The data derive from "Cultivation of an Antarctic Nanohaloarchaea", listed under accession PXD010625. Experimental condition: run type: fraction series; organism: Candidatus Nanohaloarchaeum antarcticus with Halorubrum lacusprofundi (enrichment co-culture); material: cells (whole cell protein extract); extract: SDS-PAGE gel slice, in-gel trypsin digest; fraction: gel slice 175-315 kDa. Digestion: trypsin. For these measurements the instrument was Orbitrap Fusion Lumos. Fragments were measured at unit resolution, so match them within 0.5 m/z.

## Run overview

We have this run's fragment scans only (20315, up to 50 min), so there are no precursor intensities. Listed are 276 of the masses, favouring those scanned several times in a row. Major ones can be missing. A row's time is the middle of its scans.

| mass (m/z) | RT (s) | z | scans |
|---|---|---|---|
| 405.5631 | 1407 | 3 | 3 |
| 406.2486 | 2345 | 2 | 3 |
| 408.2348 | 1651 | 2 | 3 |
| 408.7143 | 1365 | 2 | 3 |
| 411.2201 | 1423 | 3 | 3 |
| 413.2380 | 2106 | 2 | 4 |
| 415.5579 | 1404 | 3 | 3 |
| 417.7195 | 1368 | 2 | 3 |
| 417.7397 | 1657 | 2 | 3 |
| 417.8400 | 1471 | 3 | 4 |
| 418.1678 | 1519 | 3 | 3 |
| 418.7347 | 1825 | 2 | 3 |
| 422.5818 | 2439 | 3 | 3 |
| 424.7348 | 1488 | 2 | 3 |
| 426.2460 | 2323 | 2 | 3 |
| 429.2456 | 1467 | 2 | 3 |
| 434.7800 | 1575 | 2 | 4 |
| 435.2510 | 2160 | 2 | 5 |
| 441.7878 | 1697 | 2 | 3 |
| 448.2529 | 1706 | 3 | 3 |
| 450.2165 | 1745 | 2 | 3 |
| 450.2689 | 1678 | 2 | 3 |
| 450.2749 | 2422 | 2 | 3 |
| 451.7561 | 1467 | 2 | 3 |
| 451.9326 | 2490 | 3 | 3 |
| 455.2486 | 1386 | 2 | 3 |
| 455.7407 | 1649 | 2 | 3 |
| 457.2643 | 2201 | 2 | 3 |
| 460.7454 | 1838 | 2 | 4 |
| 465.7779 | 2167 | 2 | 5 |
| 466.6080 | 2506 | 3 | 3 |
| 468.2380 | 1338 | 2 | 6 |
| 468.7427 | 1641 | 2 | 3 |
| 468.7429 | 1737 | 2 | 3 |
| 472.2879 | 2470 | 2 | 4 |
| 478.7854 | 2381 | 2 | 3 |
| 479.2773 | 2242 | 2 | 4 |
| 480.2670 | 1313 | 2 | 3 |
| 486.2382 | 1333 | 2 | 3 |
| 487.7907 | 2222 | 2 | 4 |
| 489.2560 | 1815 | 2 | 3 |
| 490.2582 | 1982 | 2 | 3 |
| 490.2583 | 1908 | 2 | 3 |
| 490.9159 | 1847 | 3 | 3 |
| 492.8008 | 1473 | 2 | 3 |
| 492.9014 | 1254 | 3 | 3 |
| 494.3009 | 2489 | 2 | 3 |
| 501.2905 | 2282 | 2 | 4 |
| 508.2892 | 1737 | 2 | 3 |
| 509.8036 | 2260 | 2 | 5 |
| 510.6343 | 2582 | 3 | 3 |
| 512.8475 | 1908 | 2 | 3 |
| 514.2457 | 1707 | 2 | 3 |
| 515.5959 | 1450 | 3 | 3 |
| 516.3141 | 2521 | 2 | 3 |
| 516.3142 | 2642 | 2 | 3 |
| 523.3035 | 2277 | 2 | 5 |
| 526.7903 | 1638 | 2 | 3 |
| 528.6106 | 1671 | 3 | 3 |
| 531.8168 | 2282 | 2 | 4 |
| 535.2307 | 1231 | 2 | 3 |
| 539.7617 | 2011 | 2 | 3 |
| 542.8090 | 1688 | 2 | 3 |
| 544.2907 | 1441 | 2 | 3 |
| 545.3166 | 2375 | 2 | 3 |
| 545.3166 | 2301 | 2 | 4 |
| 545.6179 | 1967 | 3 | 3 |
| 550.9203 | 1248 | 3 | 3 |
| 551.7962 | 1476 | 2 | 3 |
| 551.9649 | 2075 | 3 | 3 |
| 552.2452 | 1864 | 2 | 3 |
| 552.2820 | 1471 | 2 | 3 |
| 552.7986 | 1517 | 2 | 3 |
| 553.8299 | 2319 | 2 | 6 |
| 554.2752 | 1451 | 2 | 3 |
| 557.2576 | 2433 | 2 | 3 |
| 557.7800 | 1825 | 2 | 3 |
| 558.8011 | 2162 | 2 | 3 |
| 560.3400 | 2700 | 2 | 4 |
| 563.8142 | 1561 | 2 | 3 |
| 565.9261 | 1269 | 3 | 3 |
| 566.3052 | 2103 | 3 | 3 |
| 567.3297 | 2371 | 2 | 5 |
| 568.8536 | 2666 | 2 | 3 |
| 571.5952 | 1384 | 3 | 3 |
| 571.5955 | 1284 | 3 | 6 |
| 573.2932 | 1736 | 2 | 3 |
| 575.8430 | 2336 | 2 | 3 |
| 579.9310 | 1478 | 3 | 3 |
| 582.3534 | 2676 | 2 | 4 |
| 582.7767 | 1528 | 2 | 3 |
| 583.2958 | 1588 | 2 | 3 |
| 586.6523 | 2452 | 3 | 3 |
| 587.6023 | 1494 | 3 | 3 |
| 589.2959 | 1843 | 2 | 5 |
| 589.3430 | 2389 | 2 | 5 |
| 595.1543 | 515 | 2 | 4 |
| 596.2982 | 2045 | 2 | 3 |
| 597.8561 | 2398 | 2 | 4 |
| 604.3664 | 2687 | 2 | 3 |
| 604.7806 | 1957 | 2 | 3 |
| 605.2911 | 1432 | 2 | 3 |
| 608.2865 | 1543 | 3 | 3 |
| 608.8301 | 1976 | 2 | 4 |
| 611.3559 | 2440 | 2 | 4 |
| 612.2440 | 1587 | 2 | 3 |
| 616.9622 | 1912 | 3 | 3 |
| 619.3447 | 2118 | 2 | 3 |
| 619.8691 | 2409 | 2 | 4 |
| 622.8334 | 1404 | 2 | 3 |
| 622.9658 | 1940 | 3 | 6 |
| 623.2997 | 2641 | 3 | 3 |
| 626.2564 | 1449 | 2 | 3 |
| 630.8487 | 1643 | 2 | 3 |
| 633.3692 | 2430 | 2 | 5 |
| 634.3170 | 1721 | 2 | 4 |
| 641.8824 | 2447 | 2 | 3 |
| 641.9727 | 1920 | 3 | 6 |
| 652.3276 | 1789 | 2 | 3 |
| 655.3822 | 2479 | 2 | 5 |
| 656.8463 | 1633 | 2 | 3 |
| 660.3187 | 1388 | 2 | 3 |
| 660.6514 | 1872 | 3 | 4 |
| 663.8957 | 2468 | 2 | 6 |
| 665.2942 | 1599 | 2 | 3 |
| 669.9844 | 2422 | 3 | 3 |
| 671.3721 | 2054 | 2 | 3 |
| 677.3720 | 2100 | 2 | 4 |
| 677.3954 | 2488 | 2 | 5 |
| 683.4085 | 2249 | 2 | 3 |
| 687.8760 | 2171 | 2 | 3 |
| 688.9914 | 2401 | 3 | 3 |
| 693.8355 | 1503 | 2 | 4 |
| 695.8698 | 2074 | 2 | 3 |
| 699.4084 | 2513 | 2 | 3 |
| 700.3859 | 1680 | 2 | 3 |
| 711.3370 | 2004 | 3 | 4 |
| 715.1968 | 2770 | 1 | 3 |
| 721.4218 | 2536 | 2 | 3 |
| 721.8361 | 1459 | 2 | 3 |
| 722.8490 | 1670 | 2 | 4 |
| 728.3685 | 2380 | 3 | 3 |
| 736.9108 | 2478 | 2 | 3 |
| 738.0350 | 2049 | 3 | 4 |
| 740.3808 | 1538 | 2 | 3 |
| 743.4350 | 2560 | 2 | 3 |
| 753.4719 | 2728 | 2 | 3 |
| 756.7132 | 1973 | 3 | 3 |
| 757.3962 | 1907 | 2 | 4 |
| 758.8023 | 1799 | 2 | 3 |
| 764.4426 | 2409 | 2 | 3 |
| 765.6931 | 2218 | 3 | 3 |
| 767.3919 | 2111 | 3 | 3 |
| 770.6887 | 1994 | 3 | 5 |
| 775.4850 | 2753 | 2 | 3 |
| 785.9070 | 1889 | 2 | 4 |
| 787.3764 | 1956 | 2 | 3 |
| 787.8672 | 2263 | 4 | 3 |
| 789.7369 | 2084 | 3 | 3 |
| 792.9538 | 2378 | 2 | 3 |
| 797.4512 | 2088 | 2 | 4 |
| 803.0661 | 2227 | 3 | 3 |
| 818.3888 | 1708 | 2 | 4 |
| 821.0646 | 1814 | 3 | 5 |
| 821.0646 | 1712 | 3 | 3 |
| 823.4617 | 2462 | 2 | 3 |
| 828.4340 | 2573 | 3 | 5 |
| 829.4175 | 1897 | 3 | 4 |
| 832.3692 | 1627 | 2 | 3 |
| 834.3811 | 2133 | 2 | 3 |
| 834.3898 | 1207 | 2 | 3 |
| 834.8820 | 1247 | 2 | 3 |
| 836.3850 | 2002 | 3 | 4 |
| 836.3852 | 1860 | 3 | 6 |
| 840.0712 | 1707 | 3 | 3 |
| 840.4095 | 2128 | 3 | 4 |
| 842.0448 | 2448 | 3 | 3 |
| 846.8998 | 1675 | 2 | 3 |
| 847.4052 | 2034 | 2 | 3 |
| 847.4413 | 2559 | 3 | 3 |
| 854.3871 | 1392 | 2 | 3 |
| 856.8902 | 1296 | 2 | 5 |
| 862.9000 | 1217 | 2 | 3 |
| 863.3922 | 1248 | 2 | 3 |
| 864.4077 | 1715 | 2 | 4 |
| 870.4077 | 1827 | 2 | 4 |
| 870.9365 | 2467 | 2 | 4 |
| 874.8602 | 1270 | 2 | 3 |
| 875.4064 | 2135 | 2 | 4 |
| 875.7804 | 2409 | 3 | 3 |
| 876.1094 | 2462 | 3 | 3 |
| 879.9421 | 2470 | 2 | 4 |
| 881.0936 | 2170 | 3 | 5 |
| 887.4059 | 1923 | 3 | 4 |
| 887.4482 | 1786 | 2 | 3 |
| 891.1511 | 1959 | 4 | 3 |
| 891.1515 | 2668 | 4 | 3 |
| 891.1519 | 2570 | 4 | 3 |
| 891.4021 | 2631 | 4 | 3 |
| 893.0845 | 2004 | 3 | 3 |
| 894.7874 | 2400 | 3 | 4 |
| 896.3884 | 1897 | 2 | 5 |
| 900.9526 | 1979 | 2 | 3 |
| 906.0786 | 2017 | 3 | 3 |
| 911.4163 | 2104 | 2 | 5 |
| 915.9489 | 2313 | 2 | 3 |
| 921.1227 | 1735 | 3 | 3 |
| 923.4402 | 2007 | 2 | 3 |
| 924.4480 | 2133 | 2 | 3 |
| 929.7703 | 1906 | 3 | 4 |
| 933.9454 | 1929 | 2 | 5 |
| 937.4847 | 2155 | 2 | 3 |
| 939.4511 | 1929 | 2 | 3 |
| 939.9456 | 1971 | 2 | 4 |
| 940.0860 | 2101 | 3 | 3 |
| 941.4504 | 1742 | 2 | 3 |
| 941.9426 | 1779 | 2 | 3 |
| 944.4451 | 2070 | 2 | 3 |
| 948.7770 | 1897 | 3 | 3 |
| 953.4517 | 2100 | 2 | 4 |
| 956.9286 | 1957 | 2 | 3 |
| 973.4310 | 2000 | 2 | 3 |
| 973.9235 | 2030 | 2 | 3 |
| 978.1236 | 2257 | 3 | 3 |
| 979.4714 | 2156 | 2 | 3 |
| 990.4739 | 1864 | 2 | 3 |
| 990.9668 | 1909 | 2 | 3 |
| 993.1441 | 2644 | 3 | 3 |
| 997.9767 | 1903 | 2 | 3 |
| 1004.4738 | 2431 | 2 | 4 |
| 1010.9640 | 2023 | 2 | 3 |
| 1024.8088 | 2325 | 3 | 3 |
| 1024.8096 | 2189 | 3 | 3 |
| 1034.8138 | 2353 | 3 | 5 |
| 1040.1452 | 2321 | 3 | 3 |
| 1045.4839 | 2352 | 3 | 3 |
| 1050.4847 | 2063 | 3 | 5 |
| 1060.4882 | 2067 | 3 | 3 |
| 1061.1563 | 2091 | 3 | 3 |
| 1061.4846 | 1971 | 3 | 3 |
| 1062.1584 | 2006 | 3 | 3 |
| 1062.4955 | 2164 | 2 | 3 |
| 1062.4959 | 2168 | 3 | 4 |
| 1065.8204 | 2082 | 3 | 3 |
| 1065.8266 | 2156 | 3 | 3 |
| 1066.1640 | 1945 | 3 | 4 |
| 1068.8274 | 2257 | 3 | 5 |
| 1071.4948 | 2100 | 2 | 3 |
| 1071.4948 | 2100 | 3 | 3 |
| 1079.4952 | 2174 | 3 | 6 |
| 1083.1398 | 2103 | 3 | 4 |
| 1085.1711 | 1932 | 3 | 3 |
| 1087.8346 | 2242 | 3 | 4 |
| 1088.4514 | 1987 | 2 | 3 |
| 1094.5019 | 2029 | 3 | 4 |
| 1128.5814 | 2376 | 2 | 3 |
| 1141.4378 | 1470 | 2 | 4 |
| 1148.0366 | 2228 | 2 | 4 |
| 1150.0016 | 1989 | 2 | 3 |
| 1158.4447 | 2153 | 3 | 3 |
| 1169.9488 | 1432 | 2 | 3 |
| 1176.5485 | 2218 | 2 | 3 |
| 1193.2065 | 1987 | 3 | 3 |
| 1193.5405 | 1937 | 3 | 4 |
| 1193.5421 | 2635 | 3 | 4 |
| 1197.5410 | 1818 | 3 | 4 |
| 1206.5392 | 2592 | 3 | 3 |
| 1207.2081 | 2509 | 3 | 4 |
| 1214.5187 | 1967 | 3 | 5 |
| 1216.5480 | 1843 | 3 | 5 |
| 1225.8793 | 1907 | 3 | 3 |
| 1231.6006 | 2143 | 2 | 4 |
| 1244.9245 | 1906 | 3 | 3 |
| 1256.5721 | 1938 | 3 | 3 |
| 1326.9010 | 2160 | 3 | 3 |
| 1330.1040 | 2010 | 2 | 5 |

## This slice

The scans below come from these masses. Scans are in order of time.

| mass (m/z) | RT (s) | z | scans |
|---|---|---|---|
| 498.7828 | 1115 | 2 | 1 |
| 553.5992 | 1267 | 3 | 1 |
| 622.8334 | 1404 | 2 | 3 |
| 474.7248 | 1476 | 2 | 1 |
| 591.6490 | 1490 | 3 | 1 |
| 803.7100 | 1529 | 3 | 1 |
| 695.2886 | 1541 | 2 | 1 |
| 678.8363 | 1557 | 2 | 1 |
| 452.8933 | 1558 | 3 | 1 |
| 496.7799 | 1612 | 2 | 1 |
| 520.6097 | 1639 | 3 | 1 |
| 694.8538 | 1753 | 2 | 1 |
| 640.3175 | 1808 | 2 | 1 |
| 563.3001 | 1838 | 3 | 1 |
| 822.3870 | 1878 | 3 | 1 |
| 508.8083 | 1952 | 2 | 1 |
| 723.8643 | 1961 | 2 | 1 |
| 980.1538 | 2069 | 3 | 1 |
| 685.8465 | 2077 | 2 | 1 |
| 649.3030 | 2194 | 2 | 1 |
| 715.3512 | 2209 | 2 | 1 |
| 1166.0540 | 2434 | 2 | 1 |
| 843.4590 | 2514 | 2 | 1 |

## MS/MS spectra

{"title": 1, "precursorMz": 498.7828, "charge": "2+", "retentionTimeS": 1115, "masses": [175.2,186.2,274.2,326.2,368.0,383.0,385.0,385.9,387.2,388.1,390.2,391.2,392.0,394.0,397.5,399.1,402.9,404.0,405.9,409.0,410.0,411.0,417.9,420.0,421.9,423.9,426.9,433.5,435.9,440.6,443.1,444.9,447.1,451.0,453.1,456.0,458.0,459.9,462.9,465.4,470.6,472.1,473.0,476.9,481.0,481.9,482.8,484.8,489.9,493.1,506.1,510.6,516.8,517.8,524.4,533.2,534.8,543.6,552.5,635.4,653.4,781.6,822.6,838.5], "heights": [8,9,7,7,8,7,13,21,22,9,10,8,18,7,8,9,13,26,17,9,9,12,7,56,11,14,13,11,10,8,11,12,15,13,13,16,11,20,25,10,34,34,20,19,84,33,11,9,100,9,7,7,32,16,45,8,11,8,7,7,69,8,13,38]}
Ranked matches:
* GTGKEHIVR [near certain, 99%]
Ion assignments: 489.9 (precursor-H2O^2) | 653.4 (y5) | 420.0 (y7^2) | 524.4 (y4) | 838.5 (y7) | 470.6 (y8^2) | 387.2 (y3) | 822.6 (b8) | 781.6 (y6) | 175.2 (y1) | 274.2 (y2) | 326.2 (b4-H2O) | 635.4 (y5-H2O)

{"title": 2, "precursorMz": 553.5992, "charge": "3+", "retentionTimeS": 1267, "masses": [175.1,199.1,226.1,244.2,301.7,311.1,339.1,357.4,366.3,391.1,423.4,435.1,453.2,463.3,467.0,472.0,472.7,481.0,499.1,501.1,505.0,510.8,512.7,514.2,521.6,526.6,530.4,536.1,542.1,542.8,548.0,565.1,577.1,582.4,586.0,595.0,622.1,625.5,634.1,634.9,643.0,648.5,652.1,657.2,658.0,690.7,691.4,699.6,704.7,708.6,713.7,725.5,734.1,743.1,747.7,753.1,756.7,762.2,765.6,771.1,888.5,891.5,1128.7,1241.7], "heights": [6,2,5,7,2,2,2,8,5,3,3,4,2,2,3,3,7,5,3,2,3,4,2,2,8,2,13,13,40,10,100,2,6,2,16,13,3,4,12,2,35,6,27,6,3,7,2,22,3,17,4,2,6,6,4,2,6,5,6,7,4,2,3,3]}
Ranked matches:
* ENLNEVNDERRDR [near certain, 99%]
Ion assignments: 548.0 (precursor-H2O^3) | 643.0 (y10-H2O^2) | 652.1 (y10^2) | 699.6 (b6 or y11-H2O^2) | 708.6 (y11^2) | 586.0 (y9-H2O^2) | 595.0 (y9^2) | 530.4 (y8^2) | 521.6 (y8-H2O^2) | 357.4 (b3) | 244.2 (b2) | 743.1 (b12^2) | 175.1 (y1) | 765.6 (y12^2) | 366.3 (y5^2) | 481.0 (y7^2) | 226.1 (b2-H2O) | 582.4 (b5-H2O)

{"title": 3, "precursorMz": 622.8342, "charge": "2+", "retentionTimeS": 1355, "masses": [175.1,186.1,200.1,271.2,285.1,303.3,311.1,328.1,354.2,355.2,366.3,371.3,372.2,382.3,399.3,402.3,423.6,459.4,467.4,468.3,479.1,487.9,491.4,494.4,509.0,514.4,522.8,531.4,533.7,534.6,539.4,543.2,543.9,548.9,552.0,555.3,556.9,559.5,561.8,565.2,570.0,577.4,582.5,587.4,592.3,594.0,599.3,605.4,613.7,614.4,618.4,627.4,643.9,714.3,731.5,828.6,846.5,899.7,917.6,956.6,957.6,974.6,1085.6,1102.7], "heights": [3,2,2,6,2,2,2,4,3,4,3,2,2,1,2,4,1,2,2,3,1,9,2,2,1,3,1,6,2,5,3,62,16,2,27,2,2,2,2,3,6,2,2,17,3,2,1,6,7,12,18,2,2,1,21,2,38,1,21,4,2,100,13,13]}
Ranked matches:
* AAQGADLSEVKR [near certain, 99%]
Ion assignments: 974.6 (y9) | 543.2 (y10-H2O^2) | 846.5 (y7) | 552.0 (y10^2) | 917.6 (y8) | 731.5 (y6) | 618.4 (y5) | 587.4 (y11^2) | 1102.7 (y10) | 1085.6 (y10-NH3) | 487.9 (y9^2) | 271.2 (b3) | 531.4 (y4) | 328.1 (b4) | 956.6 (y9-H2O) | 402.3 (y3) | 175.1 (y1) | 366.3 (y6^2) | 371.3 (a5) | 828.6 (y7-H2O) | 303.3 (y2) | 285.1 (y2-H2O) | 399.3 (b5) | 627.4 (b7) | 957.6 (y9-H2O 13C) | 382.3 (b5-NH3) | 714.3 (b8)

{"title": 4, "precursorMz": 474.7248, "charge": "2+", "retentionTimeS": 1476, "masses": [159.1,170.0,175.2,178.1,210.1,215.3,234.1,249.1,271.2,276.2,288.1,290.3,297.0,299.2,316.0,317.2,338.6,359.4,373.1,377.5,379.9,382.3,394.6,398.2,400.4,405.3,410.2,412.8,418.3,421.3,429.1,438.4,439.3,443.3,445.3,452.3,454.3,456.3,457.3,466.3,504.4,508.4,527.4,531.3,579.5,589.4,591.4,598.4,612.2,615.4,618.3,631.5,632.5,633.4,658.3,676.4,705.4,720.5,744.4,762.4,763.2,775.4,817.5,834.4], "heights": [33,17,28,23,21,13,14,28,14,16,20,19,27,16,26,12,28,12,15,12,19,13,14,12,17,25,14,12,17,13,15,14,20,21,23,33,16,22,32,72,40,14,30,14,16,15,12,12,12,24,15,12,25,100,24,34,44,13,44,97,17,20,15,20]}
Ranked matches:
* WEEVETR [very likely, 95%]
Ion assignments: 633.4 (y5) | 762.4 (y6) | 504.4 (y4) | 175.2 (y1) | 405.3 (y3) | 615.4 (y5-H2O) | 445.3 (b3) | 763.2 (y6 13C) | 276.2 (y2)

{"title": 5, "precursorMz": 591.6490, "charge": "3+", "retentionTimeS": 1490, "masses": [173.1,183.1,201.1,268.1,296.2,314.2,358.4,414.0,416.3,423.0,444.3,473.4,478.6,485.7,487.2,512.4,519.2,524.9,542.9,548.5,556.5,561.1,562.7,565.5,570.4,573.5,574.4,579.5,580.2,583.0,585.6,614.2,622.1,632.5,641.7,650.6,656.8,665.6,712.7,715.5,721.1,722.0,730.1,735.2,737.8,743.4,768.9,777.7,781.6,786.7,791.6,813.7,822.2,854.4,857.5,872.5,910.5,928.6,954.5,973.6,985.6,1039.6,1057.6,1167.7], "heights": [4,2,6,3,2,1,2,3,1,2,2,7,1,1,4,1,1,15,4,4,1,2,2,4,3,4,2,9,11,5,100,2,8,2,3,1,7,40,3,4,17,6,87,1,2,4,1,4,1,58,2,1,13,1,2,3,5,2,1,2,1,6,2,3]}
Ranked matches:
* EAIESLREEKNGLQR via the M+1 peak [near certain, 99%]
Ion assignments: 585.6 (precursor-H2O^3) | 730.1 (y12^2) | 786.7 (y13^2) | 665.6 (y11^2) | 721.1 (y12-H2O^2) | 524.9 (y13^3) | 822.2 (y14^2) | 622.1 (y10^2) | 473.4 (y4) | 1039.6 (b9-H2O) | 201.1 (b2) | 910.5 (b8-H2O) | 173.1 (a2) | 565.5 (y9^2) | 548.5 (y14^3) | 715.5 (y6) | 1167.7 (b10-H2O) | 570.4 (y5-NH3) | 973.6 (y8) | 423.0 (y7^2) | 296.2 (b3-H2O) | 183.1 (b2-H2O) | 1057.6 (b9)

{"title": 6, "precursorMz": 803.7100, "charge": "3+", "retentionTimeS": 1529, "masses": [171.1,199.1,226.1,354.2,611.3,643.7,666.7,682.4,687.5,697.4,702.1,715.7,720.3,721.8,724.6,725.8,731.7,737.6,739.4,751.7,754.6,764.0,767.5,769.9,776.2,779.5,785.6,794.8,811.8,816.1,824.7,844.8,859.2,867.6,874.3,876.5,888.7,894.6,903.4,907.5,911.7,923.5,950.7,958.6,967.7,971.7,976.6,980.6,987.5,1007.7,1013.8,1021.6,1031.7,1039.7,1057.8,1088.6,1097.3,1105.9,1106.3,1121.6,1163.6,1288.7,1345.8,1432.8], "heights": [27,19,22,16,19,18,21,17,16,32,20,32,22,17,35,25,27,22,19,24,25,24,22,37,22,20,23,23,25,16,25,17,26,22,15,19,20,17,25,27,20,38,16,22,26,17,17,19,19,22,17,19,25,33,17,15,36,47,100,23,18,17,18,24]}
Ranked matches:
* TPPTNLSEHSGPGLNKASGVESDD [very likely, 90%]
Ion assignments: 1106.3 (y22^2) | 923.5 (b19^2) | 1097.3 (y22-H2O^2) | 171.1 (a2) | 907.5 (y9) | 1432.8 (y15) | 1121.6 (b11) | 785.6 (y16^2) | 779.5 (y8) | 199.1 (b2) | 1021.6 (y10) | 1345.8 (y14) | 1057.8 (y21^2) | 1288.7 (y13) | 816.1 (b16^2)

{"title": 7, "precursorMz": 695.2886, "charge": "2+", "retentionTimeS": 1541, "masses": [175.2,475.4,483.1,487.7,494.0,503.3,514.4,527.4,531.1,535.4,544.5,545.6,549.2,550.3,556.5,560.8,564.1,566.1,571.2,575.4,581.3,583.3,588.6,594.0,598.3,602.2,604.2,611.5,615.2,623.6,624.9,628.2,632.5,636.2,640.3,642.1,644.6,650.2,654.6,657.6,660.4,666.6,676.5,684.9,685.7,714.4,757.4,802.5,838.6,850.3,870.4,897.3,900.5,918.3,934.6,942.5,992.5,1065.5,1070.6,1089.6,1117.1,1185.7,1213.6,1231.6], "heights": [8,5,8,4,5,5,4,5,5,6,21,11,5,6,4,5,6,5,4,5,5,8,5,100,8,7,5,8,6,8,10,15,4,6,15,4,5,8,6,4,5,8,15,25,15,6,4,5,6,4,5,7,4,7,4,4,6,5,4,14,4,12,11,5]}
Ranked matches: unassigned

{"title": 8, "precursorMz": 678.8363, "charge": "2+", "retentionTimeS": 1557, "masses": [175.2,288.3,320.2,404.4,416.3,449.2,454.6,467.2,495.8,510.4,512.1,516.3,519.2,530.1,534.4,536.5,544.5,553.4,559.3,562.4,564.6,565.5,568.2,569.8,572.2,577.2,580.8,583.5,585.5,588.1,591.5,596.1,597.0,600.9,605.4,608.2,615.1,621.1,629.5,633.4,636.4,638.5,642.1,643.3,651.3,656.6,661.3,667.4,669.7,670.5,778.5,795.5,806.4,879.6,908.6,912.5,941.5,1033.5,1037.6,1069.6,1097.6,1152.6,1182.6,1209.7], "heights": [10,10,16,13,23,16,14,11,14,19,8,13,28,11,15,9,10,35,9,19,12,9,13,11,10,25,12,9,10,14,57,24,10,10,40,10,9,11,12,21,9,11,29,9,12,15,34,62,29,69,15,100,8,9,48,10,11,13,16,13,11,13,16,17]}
Ranked matches:
* FGDELQNHQLR [near certain, 99%]
Ion assignments: 795.5 (y6) | 667.4 (y5) | 908.6 (y7) | 605.4 (y10^2) | 553.4 (y4) | 416.3 (y3) | 562.4 (b5) | 1209.7 (y10) | 1037.6 (y8) | 320.2 (b3) | 449.2 (b4) | 1182.6 (b10) | 778.5 (y6-NH3) | 1069.6 (b9) | 1152.6 (y9) | 941.5 (b8) | 288.3 (y2) | 175.2 (y1)

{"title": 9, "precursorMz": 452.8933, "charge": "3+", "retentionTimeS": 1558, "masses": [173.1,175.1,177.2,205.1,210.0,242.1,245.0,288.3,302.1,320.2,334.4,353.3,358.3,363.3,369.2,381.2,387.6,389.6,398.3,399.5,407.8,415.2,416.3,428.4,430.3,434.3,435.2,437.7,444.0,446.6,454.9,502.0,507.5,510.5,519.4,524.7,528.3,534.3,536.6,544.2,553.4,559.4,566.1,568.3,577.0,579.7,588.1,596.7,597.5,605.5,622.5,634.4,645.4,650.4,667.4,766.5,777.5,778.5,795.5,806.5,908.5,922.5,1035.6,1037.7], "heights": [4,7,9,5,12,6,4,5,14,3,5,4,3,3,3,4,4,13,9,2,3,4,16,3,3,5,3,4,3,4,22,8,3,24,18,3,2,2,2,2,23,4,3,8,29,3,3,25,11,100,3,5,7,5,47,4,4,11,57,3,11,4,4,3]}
Same neutral mass as scan 8, at another charge and at about the same time. Recurring here: that scan's y1, y2, y3, y4, y5, y6, y7 and y10^2.
Ranked matches:
* FGDELQNHQLR [near certain, 99%]
Ion assignments: 605.5 (y10^2) | 795.5 (y6) | 667.4 (y5) | 577.0 (y9^2) | 510.5 (y8-H2O^2) | 553.4 (y4) | 454.9 (y7^2) | 519.4 (y8^2) | 416.3 (y3) | 302.1 (b3-H2O) | 908.5 (y7) | 398.3 (y6^2 or y3-H2O) | 177.2 (a2) | 568.3 (y9-NH3^2 or y9-H2O^2) | 175.1 (y1) | 205.1 (b2) | 288.3 (y2) | 650.4 (y5-NH3) | 334.4 (y5^2) | 320.2 (b3) | 544.2 (b5-H2O)

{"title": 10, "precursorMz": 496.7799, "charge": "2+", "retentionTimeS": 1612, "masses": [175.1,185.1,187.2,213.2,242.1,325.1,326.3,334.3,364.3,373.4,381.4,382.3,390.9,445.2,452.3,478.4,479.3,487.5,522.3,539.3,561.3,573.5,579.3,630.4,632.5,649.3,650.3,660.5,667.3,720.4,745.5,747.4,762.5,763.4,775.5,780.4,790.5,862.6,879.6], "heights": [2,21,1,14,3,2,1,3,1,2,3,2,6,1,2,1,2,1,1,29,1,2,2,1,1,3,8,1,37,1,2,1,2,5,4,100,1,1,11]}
Ranked matches:
* LVLQSNYR [near certain, 99%]
Ion assignments: 780.4 (y6) | 667.3 (y5) | 539.3 (y4) | 185.1 (a2) | 213.2 (b2) | 879.6 (y7) | 650.3 (y5-NH3) | 390.9 (y6^2) | 763.4 (y6-NH3) | 334.3 (y5^2) | 649.3 (y5-H2O) | 452.3 (y3)

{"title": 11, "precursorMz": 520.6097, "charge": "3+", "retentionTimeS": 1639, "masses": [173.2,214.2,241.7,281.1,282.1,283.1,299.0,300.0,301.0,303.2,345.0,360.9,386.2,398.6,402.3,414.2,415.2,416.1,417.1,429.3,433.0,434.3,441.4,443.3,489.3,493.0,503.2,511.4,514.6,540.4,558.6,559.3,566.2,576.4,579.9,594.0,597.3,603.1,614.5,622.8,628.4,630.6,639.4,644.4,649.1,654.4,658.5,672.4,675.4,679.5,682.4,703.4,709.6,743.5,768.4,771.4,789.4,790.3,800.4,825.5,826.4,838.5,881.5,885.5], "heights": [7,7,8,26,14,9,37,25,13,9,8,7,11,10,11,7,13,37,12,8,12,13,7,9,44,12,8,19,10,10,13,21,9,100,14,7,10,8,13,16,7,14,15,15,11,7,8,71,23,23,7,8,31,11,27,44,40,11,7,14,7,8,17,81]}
Ranked matches:
* ERDGTIVNVSSVAGR [near certain, 99%]
Ion assignments: 576.4 (y6) | 885.5 (b8) | 672.4 (b6) | 489.3 (y5) | 771.4 (b7) | 789.4 (y8) | 675.4 (y7) | 559.3 (b5) | 579.9 (b11^2) | 434.3 (b8-H2O^2) | 493.0 (b9^2) | 790.3 (y8 13C) | 402.3 (y4) | 386.2 (b7^2 or y8-H2O^2) | 303.2 (y3) | 443.3 (b8^2) | 214.2 (y2-H2O) | 654.4 (b6-H2O)

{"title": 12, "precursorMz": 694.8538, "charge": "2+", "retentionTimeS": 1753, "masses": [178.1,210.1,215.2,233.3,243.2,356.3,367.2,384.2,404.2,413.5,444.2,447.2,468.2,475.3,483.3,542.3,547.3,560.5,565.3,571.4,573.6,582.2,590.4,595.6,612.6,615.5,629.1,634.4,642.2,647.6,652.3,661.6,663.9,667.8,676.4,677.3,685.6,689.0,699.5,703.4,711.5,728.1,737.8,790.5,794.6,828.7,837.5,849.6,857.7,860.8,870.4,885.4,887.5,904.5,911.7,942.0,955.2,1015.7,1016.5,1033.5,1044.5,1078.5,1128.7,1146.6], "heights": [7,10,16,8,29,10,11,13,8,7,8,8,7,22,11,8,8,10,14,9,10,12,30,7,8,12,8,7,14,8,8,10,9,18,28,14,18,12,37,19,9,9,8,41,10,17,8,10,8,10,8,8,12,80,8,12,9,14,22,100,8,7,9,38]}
Ranked matches:
* ELIENSLDAGATR [near certain, 99%]
Ion assignments: 1033.5 (y10) | 904.5 (y9) | 790.5 (y8) | 1146.6 (y11) | 590.4 (y6) | 243.2 (b2) | 475.3 (y5) | 1016.5 (y10-NH3) | 703.4 (y7) | 215.2 (a2) | 582.2 (b5-NH3) | 356.3 (b3) | 571.4 (a5) | 404.2 (y4) | 468.2 (b4-NH3)

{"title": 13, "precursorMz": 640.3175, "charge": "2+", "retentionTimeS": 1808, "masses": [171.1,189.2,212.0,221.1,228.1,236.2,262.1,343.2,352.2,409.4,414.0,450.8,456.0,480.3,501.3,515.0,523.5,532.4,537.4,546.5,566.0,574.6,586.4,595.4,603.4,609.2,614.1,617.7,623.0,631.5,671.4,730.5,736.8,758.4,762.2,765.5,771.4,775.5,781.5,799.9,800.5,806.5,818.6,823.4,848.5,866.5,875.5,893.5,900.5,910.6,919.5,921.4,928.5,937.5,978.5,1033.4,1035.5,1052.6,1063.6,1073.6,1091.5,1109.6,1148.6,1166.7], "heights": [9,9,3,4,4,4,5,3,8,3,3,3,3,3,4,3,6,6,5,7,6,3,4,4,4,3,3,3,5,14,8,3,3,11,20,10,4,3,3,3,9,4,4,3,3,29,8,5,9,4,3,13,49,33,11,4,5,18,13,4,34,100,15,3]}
Ranked matches:
* GLGDATREQYGL [near certain, 99%]
Ion assignments: 1109.6 (y10) | 928.5 (b9) | 1091.5 (b10) | 937.5 (y8) | 866.5 (y7) | 1052.6 (y9) | 1148.6 (b11) | 631.5 (precursor-H2O^2) | 1063.6 (a10) | 765.5 (y6) | 189.2 (y2) | 900.5 (a9) | 171.1 (b2) | 800.5 (b8) | 352.2 (y3) | 671.4 (b7) | 1035.5 (y9-NH3) | 1073.6 (b10-H2O) | 910.6 (b9-H2O) | 228.1 (b3) | 848.5 (y7-H2O) | 919.5 (y8-H2O) | 343.2 (b4) | 480.3 (y4) | 609.2 (y5)

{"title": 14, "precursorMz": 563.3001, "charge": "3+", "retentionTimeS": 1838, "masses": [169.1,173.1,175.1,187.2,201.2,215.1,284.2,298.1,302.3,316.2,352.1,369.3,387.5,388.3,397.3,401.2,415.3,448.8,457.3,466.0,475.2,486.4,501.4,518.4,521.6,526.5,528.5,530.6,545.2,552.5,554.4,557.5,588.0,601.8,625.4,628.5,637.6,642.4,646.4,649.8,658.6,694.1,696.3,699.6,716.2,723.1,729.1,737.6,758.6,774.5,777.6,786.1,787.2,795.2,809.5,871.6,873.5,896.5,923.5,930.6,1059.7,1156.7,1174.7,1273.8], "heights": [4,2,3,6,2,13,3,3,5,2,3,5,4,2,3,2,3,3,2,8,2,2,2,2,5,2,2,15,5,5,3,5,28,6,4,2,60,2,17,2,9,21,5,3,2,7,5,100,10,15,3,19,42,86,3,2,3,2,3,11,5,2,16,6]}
Ranked matches:
* VDSLVDEGVKGAETIR [near certain, 99%]
Ion assignments: 737.6 (y14^2) | 795.2 (y15^2) | 637.6 (y12^2) | 588.0 (y11^2) | 694.1 (y13^2) | 786.1 (y15-H2O^2) | 646.4 (y6) | 1174.7 (y11) | 774.5 (y7) | 530.6 (y10^2 or y15^3) | 215.1 (b2) | 930.6 (y9) | 466.0 (y9^2) | 187.2 (a2) | 1273.8 (y12) | 302.3 (b3) | 1059.7 (y10) | 397.3 (b4-H2O) | 175.1 (y1) | 873.5 (y8) | 415.3 (b4) | 284.2 (b3-H2O) | 448.8 (b9-H2O^2) | 518.4 (y4)

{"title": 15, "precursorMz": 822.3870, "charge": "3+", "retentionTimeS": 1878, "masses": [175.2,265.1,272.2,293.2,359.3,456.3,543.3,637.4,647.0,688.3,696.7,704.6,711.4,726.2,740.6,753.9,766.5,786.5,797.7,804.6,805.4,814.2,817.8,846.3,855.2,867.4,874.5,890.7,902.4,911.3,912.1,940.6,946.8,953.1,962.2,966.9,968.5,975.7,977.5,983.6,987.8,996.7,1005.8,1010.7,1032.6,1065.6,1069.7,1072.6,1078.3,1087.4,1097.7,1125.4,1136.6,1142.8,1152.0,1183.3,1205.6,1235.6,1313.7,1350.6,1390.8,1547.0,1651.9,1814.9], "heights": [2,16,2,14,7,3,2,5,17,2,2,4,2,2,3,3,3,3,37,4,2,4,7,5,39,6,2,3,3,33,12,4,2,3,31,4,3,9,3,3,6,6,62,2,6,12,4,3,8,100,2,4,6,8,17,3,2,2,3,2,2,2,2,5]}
Ranked matches:
* YEYSTLDSVDRAPTTEYDAIR [near certain, 99%]
Ion assignments: 1087.4 (y19^2) | 1005.8 (y18^2) | 855.2 (y15^2) | 797.7 (y14^2) | 911.3 (y16^2) | 962.2 (y17^2) | 647.0 (y11^2) | 1152.0 (y20^2) | 265.1 (a2) | 293.2 (b2) | 1065.6 (y9) | 1078.3 (y19-H2O^2) | 359.3 (y3) | 867.4 (y7) | 1136.6 (y10) | 637.4 (y5) | 704.6 (y12^2) | 753.9 (y13^2) | 766.5 (y6) | 953.1 (y17-H2O^2) | 968.5 (y8) | 175.2 (y1) | 543.3 (b4)

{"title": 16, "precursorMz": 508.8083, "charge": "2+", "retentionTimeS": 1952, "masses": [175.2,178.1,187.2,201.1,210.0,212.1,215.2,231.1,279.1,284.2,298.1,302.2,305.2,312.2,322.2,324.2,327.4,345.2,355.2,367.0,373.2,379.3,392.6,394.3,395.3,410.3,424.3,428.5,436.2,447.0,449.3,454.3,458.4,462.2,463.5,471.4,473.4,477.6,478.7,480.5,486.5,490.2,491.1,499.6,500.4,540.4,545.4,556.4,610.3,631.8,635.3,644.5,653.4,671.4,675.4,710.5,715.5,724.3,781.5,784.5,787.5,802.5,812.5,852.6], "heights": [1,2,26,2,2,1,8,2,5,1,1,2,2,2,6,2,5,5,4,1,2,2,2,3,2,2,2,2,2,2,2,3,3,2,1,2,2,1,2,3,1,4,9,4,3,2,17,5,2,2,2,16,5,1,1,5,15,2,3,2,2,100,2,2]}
Ranked matches:
* TLSAVSLGLR [near certain, 99%]
Ion assignments: 802.5 (y8) | 187.2 (a2) | 545.4 (y5) | 644.5 (y6) | 715.5 (y7) | 215.2 (b2) | 355.2 (b4-H2O) | 454.3 (b5-H2O) | 373.2 (b4) | 784.5 (y8-H2O)

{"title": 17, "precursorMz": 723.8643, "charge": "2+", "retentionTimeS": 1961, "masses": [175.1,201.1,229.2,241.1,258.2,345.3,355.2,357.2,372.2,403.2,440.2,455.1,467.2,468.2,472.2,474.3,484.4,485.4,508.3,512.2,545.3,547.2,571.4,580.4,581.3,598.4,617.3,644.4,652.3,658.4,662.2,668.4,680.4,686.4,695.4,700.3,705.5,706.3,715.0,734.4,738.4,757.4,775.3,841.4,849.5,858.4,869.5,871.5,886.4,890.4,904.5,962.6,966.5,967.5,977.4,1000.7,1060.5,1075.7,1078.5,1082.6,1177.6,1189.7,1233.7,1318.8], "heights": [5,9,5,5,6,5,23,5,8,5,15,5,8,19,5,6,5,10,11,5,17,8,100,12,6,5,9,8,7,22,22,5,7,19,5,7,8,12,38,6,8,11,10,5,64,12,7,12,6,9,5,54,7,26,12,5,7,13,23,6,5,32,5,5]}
Ranked matches:
* QENLLYDPEIGR [near certain, 99%]
Ion assignments: 571.4 (y5) | 849.5 (y7) | 962.6 (y8) | 715.0 (precursor-H2O^2) | 1189.7 (y10) | 355.2 (b3-NH3) | 468.2 (b4-NH3) | 686.4 (y6) | 1075.7 (y9) | 858.4 (b7-H2O) | 580.4 (b5-H2O) | 485.4 (b4) | 372.2 (b3) | 467.2 (b4-H2O) | 258.2 (b2) | 474.3 (y4) | 241.1 (b2-NH3) | 345.3 (y3) | 1318.8 (y11) | 175.1 (y1) | 598.4 (b5) | 668.4 (y6-H2O)

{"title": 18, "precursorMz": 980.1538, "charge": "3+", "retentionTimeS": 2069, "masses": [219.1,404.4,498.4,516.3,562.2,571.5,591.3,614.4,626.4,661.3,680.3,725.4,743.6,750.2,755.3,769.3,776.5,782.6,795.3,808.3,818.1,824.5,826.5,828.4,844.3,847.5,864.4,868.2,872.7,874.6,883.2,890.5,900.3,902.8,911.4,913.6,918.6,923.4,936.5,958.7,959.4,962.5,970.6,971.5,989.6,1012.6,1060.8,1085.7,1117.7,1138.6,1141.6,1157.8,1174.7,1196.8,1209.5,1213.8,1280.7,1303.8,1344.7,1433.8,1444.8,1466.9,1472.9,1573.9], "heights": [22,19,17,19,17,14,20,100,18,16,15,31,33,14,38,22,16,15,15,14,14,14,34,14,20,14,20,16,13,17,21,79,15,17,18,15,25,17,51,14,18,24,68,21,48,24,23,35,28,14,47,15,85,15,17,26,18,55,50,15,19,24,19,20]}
Ranked matches:
* FALPSKGQQEAGEEYEGGAVFEPITGVK [very likely, 90%]
Ion assignments: 614.4 (y6) | 1174.7 (y12) | 890.5 (y8) | 1303.8 (y13) | 989.6 (y9) | 743.6 (y7) | 1117.7 (y11) | 1466.9 (y14) | 1060.8 (y10) | 219.1 (b2) | 883.2 (b16^2) | 516.3 (b5) | 1472.9 (b14) | 404.4 (y4) | 626.4 (b6-H2O) | 911.4 (b17^2) | 498.4 (b5-H2O) | 1157.8 (b11) | 1196.8 (b12-H2O)

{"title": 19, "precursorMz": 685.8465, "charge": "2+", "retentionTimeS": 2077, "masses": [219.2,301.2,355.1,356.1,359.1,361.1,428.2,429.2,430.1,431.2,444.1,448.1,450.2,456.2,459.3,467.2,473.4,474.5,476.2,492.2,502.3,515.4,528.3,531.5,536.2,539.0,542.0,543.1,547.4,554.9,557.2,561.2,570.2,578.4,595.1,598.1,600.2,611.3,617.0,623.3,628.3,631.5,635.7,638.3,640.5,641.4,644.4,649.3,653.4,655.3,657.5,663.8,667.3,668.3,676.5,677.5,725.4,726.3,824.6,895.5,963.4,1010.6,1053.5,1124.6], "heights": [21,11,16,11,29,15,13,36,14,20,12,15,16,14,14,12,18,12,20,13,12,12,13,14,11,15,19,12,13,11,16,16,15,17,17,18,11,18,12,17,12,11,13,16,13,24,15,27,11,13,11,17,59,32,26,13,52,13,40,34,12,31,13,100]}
Ranked matches:
* FVNDAVFQQFR [near certain, 99%]
Ion assignments: 1124.6 (y9) | 725.4 (y5) | 824.6 (y6) | 895.5 (y7) | 1010.6 (y8) | 219.2 (a2) | 476.2 (b4) | 578.4 (y4) | 450.2 (y3) | 361.1 (b3) | 459.3 (b4-NH3) | 547.4 (b5) | 726.3 (y5 13C) | 628.3 (b6-H2O)

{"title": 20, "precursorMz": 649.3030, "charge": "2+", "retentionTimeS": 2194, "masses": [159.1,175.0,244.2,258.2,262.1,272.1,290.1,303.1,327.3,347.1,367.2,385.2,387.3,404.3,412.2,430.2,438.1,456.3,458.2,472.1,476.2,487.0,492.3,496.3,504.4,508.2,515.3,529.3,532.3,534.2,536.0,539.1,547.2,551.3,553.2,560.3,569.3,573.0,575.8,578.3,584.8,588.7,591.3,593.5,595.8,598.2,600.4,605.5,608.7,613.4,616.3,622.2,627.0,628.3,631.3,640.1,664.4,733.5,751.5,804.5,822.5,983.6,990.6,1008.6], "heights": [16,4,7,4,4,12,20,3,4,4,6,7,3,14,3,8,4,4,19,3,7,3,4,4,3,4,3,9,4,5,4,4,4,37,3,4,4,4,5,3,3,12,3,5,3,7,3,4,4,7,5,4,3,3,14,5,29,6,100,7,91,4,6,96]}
Ranked matches:
* EC(+57.02)WASLFTQR [near certain, 99%]
Ion assignments: 751.5 (y6) | 1008.6 (y8) | 822.5 (y7) | 551.3 (y4) | 664.4 (y5) | 290.1 (b2) | 458.2 (b3-H2O) | 159.1 (imm. W) | 404.3 (y3) | 272.1 (b2-H2O) | 529.3 (b4-H2O) | 476.2 (b3) | 804.5 (y7-H2O) | 990.6 (y8-H2O) | 733.5 (y6-H2O) | 616.3 (b5-H2O) | 262.1 (a2) | 547.2 (b4) | 387.3 (y3-NH3) | 584.8 (y9^2)

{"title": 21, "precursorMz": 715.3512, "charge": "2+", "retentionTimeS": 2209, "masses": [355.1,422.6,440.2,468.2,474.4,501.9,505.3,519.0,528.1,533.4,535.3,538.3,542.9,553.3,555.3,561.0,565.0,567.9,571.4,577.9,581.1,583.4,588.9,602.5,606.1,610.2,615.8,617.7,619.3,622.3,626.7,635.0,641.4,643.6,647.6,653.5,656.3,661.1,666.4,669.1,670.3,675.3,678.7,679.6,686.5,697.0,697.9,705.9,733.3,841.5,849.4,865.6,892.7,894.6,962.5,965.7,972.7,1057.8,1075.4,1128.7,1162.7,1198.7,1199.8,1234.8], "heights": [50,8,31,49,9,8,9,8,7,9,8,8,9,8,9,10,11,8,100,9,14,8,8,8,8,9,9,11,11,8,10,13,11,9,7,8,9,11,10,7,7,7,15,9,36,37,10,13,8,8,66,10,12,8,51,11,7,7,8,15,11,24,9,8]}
Relative to scan 17, the neutral mass is about 17.03 Da lighter. The peaks in common include that scan's y4, y5, y6, y7, y8 and y9. Shifted by that mass: scan 17's b3 to 355.1, b4 to 468.2.
Ranked matches:
* (-17.03)-QENLLYDPEIGR [near certain, 99%]
Ion assignments: 571.4 (y5) | 849.4 (y7) | 962.5 (y8) | 355.1 (b3) | 468.2 (b4) | 686.5 (y6) | 440.2 (a4) | 474.4 (y4) | 553.3 (a5 or y5-H2O) | 538.3 (y9^2) | 1075.4 (y9) | 841.5 (b7-H2O)

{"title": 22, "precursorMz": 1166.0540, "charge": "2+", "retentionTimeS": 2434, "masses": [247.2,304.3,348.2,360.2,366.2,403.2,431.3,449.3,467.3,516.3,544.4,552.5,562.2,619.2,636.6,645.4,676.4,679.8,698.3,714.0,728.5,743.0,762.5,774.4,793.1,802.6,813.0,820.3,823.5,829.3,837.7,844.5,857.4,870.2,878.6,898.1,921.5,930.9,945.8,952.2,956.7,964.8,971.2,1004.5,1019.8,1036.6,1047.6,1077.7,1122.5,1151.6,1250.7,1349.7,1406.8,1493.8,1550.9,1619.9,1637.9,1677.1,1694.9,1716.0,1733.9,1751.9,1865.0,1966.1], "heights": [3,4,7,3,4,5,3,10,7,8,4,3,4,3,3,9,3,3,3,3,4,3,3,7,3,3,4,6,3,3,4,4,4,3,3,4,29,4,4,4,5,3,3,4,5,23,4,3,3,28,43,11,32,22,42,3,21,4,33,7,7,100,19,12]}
Ranked matches:
* TTYTLGGSGSGVVDDFEELVER [near certain, 99%]
Ion assignments: 1751.9 (y17) | 1250.7 (y10) | 1550.9 (y14) | 1694.9 (y16) | 1406.8 (y12) | 921.5 (y7) | 1151.6 (y9) | 1036.6 (y8) | 1493.8 (y13) | 1637.9 (y15) | 1865.0 (y18) | 1966.1 (y19) | 1349.7 (y11) | 449.3 (b4-H2O) | 645.4 (y5) | 516.3 (y4) | 1733.9 (y17-H2O) | 467.3 (b4) | 774.4 (y6) | 348.2 (b3-H2O) | 820.3 (b9-H2O) | 403.2 (y3) | 304.3 (y2) | 562.2 (b5-H2O) | 366.2 (b3) | 1619.9 (y15-H2O) | 676.4 (b7-H2O) | 552.5 (a5)

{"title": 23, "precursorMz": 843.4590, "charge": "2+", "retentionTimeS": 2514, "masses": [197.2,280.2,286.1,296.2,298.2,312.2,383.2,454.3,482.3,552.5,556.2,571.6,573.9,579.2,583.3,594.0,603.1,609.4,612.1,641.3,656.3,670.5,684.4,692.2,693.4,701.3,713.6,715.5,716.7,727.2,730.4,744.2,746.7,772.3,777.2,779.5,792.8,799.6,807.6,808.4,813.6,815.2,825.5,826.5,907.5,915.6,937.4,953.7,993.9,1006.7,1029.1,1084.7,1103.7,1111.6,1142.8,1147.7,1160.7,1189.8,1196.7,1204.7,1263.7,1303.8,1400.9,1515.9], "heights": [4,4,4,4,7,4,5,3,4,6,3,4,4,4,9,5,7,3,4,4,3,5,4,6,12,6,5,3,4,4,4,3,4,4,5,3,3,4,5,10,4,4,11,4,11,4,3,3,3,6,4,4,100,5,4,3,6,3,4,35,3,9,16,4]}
Ranked matches:
* VADPVTPVVDYILER [near certain, 99%]
Ion assignments: 1103.7 (y9) | 1204.7 (y10) | 1400.9 (y12) | 693.4 (y5) | 907.5 (y7) | 808.4 (y6) | 583.3 (b6) | 1303.8 (y11) | 603.1 (y10^2) | 1006.7 (y8) | 552.5 (y9^2) | 383.2 (b4) | 482.3 (b5) | 1515.9 (y13) | 779.5 (b8)

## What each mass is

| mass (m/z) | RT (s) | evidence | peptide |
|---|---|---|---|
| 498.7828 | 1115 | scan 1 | GTGKEHIVR |
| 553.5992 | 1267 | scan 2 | ENLNEVNDERRDR |
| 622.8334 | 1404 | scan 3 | AAQGADLSEVKR |
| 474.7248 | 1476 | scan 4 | WEEVETR |
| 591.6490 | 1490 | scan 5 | EAIESLREEKNGLQR via the M+1 peak |
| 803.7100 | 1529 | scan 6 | TPPTNLSEHSGPGLNKASGVESDD |
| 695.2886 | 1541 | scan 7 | unassigned |
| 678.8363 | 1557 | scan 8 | FGDELQNHQLR |
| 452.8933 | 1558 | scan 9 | FGDELQNHQLR |
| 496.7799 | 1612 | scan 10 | LVLQSNYR |
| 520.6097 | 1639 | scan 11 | ERDGTIVNVSSVAGR |
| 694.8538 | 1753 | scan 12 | ELIENSLDAGATR |
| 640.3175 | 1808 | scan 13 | GLGDATREQYGL |
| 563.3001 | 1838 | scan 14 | VDSLVDEGVKGAETIR |
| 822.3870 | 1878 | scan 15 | YEYSTLDSVDRAPTTEYDAIR |
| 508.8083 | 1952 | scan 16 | TLSAVSLGLR |
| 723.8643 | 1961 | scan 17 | QENLLYDPEIGR |
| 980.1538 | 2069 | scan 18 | FALPSKGQQEAGEEYEGGAVFEPITGVK |
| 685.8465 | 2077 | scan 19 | FVNDAVFQQFR |
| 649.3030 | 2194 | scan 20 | EC(+57.02)WASLFTQR |
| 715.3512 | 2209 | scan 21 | (-17.03)-QENLLYDPEIGR |
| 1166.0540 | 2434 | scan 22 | TTYTLGGSGSGVVDDFEELVER |
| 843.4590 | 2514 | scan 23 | VADPVTPVVDYILER |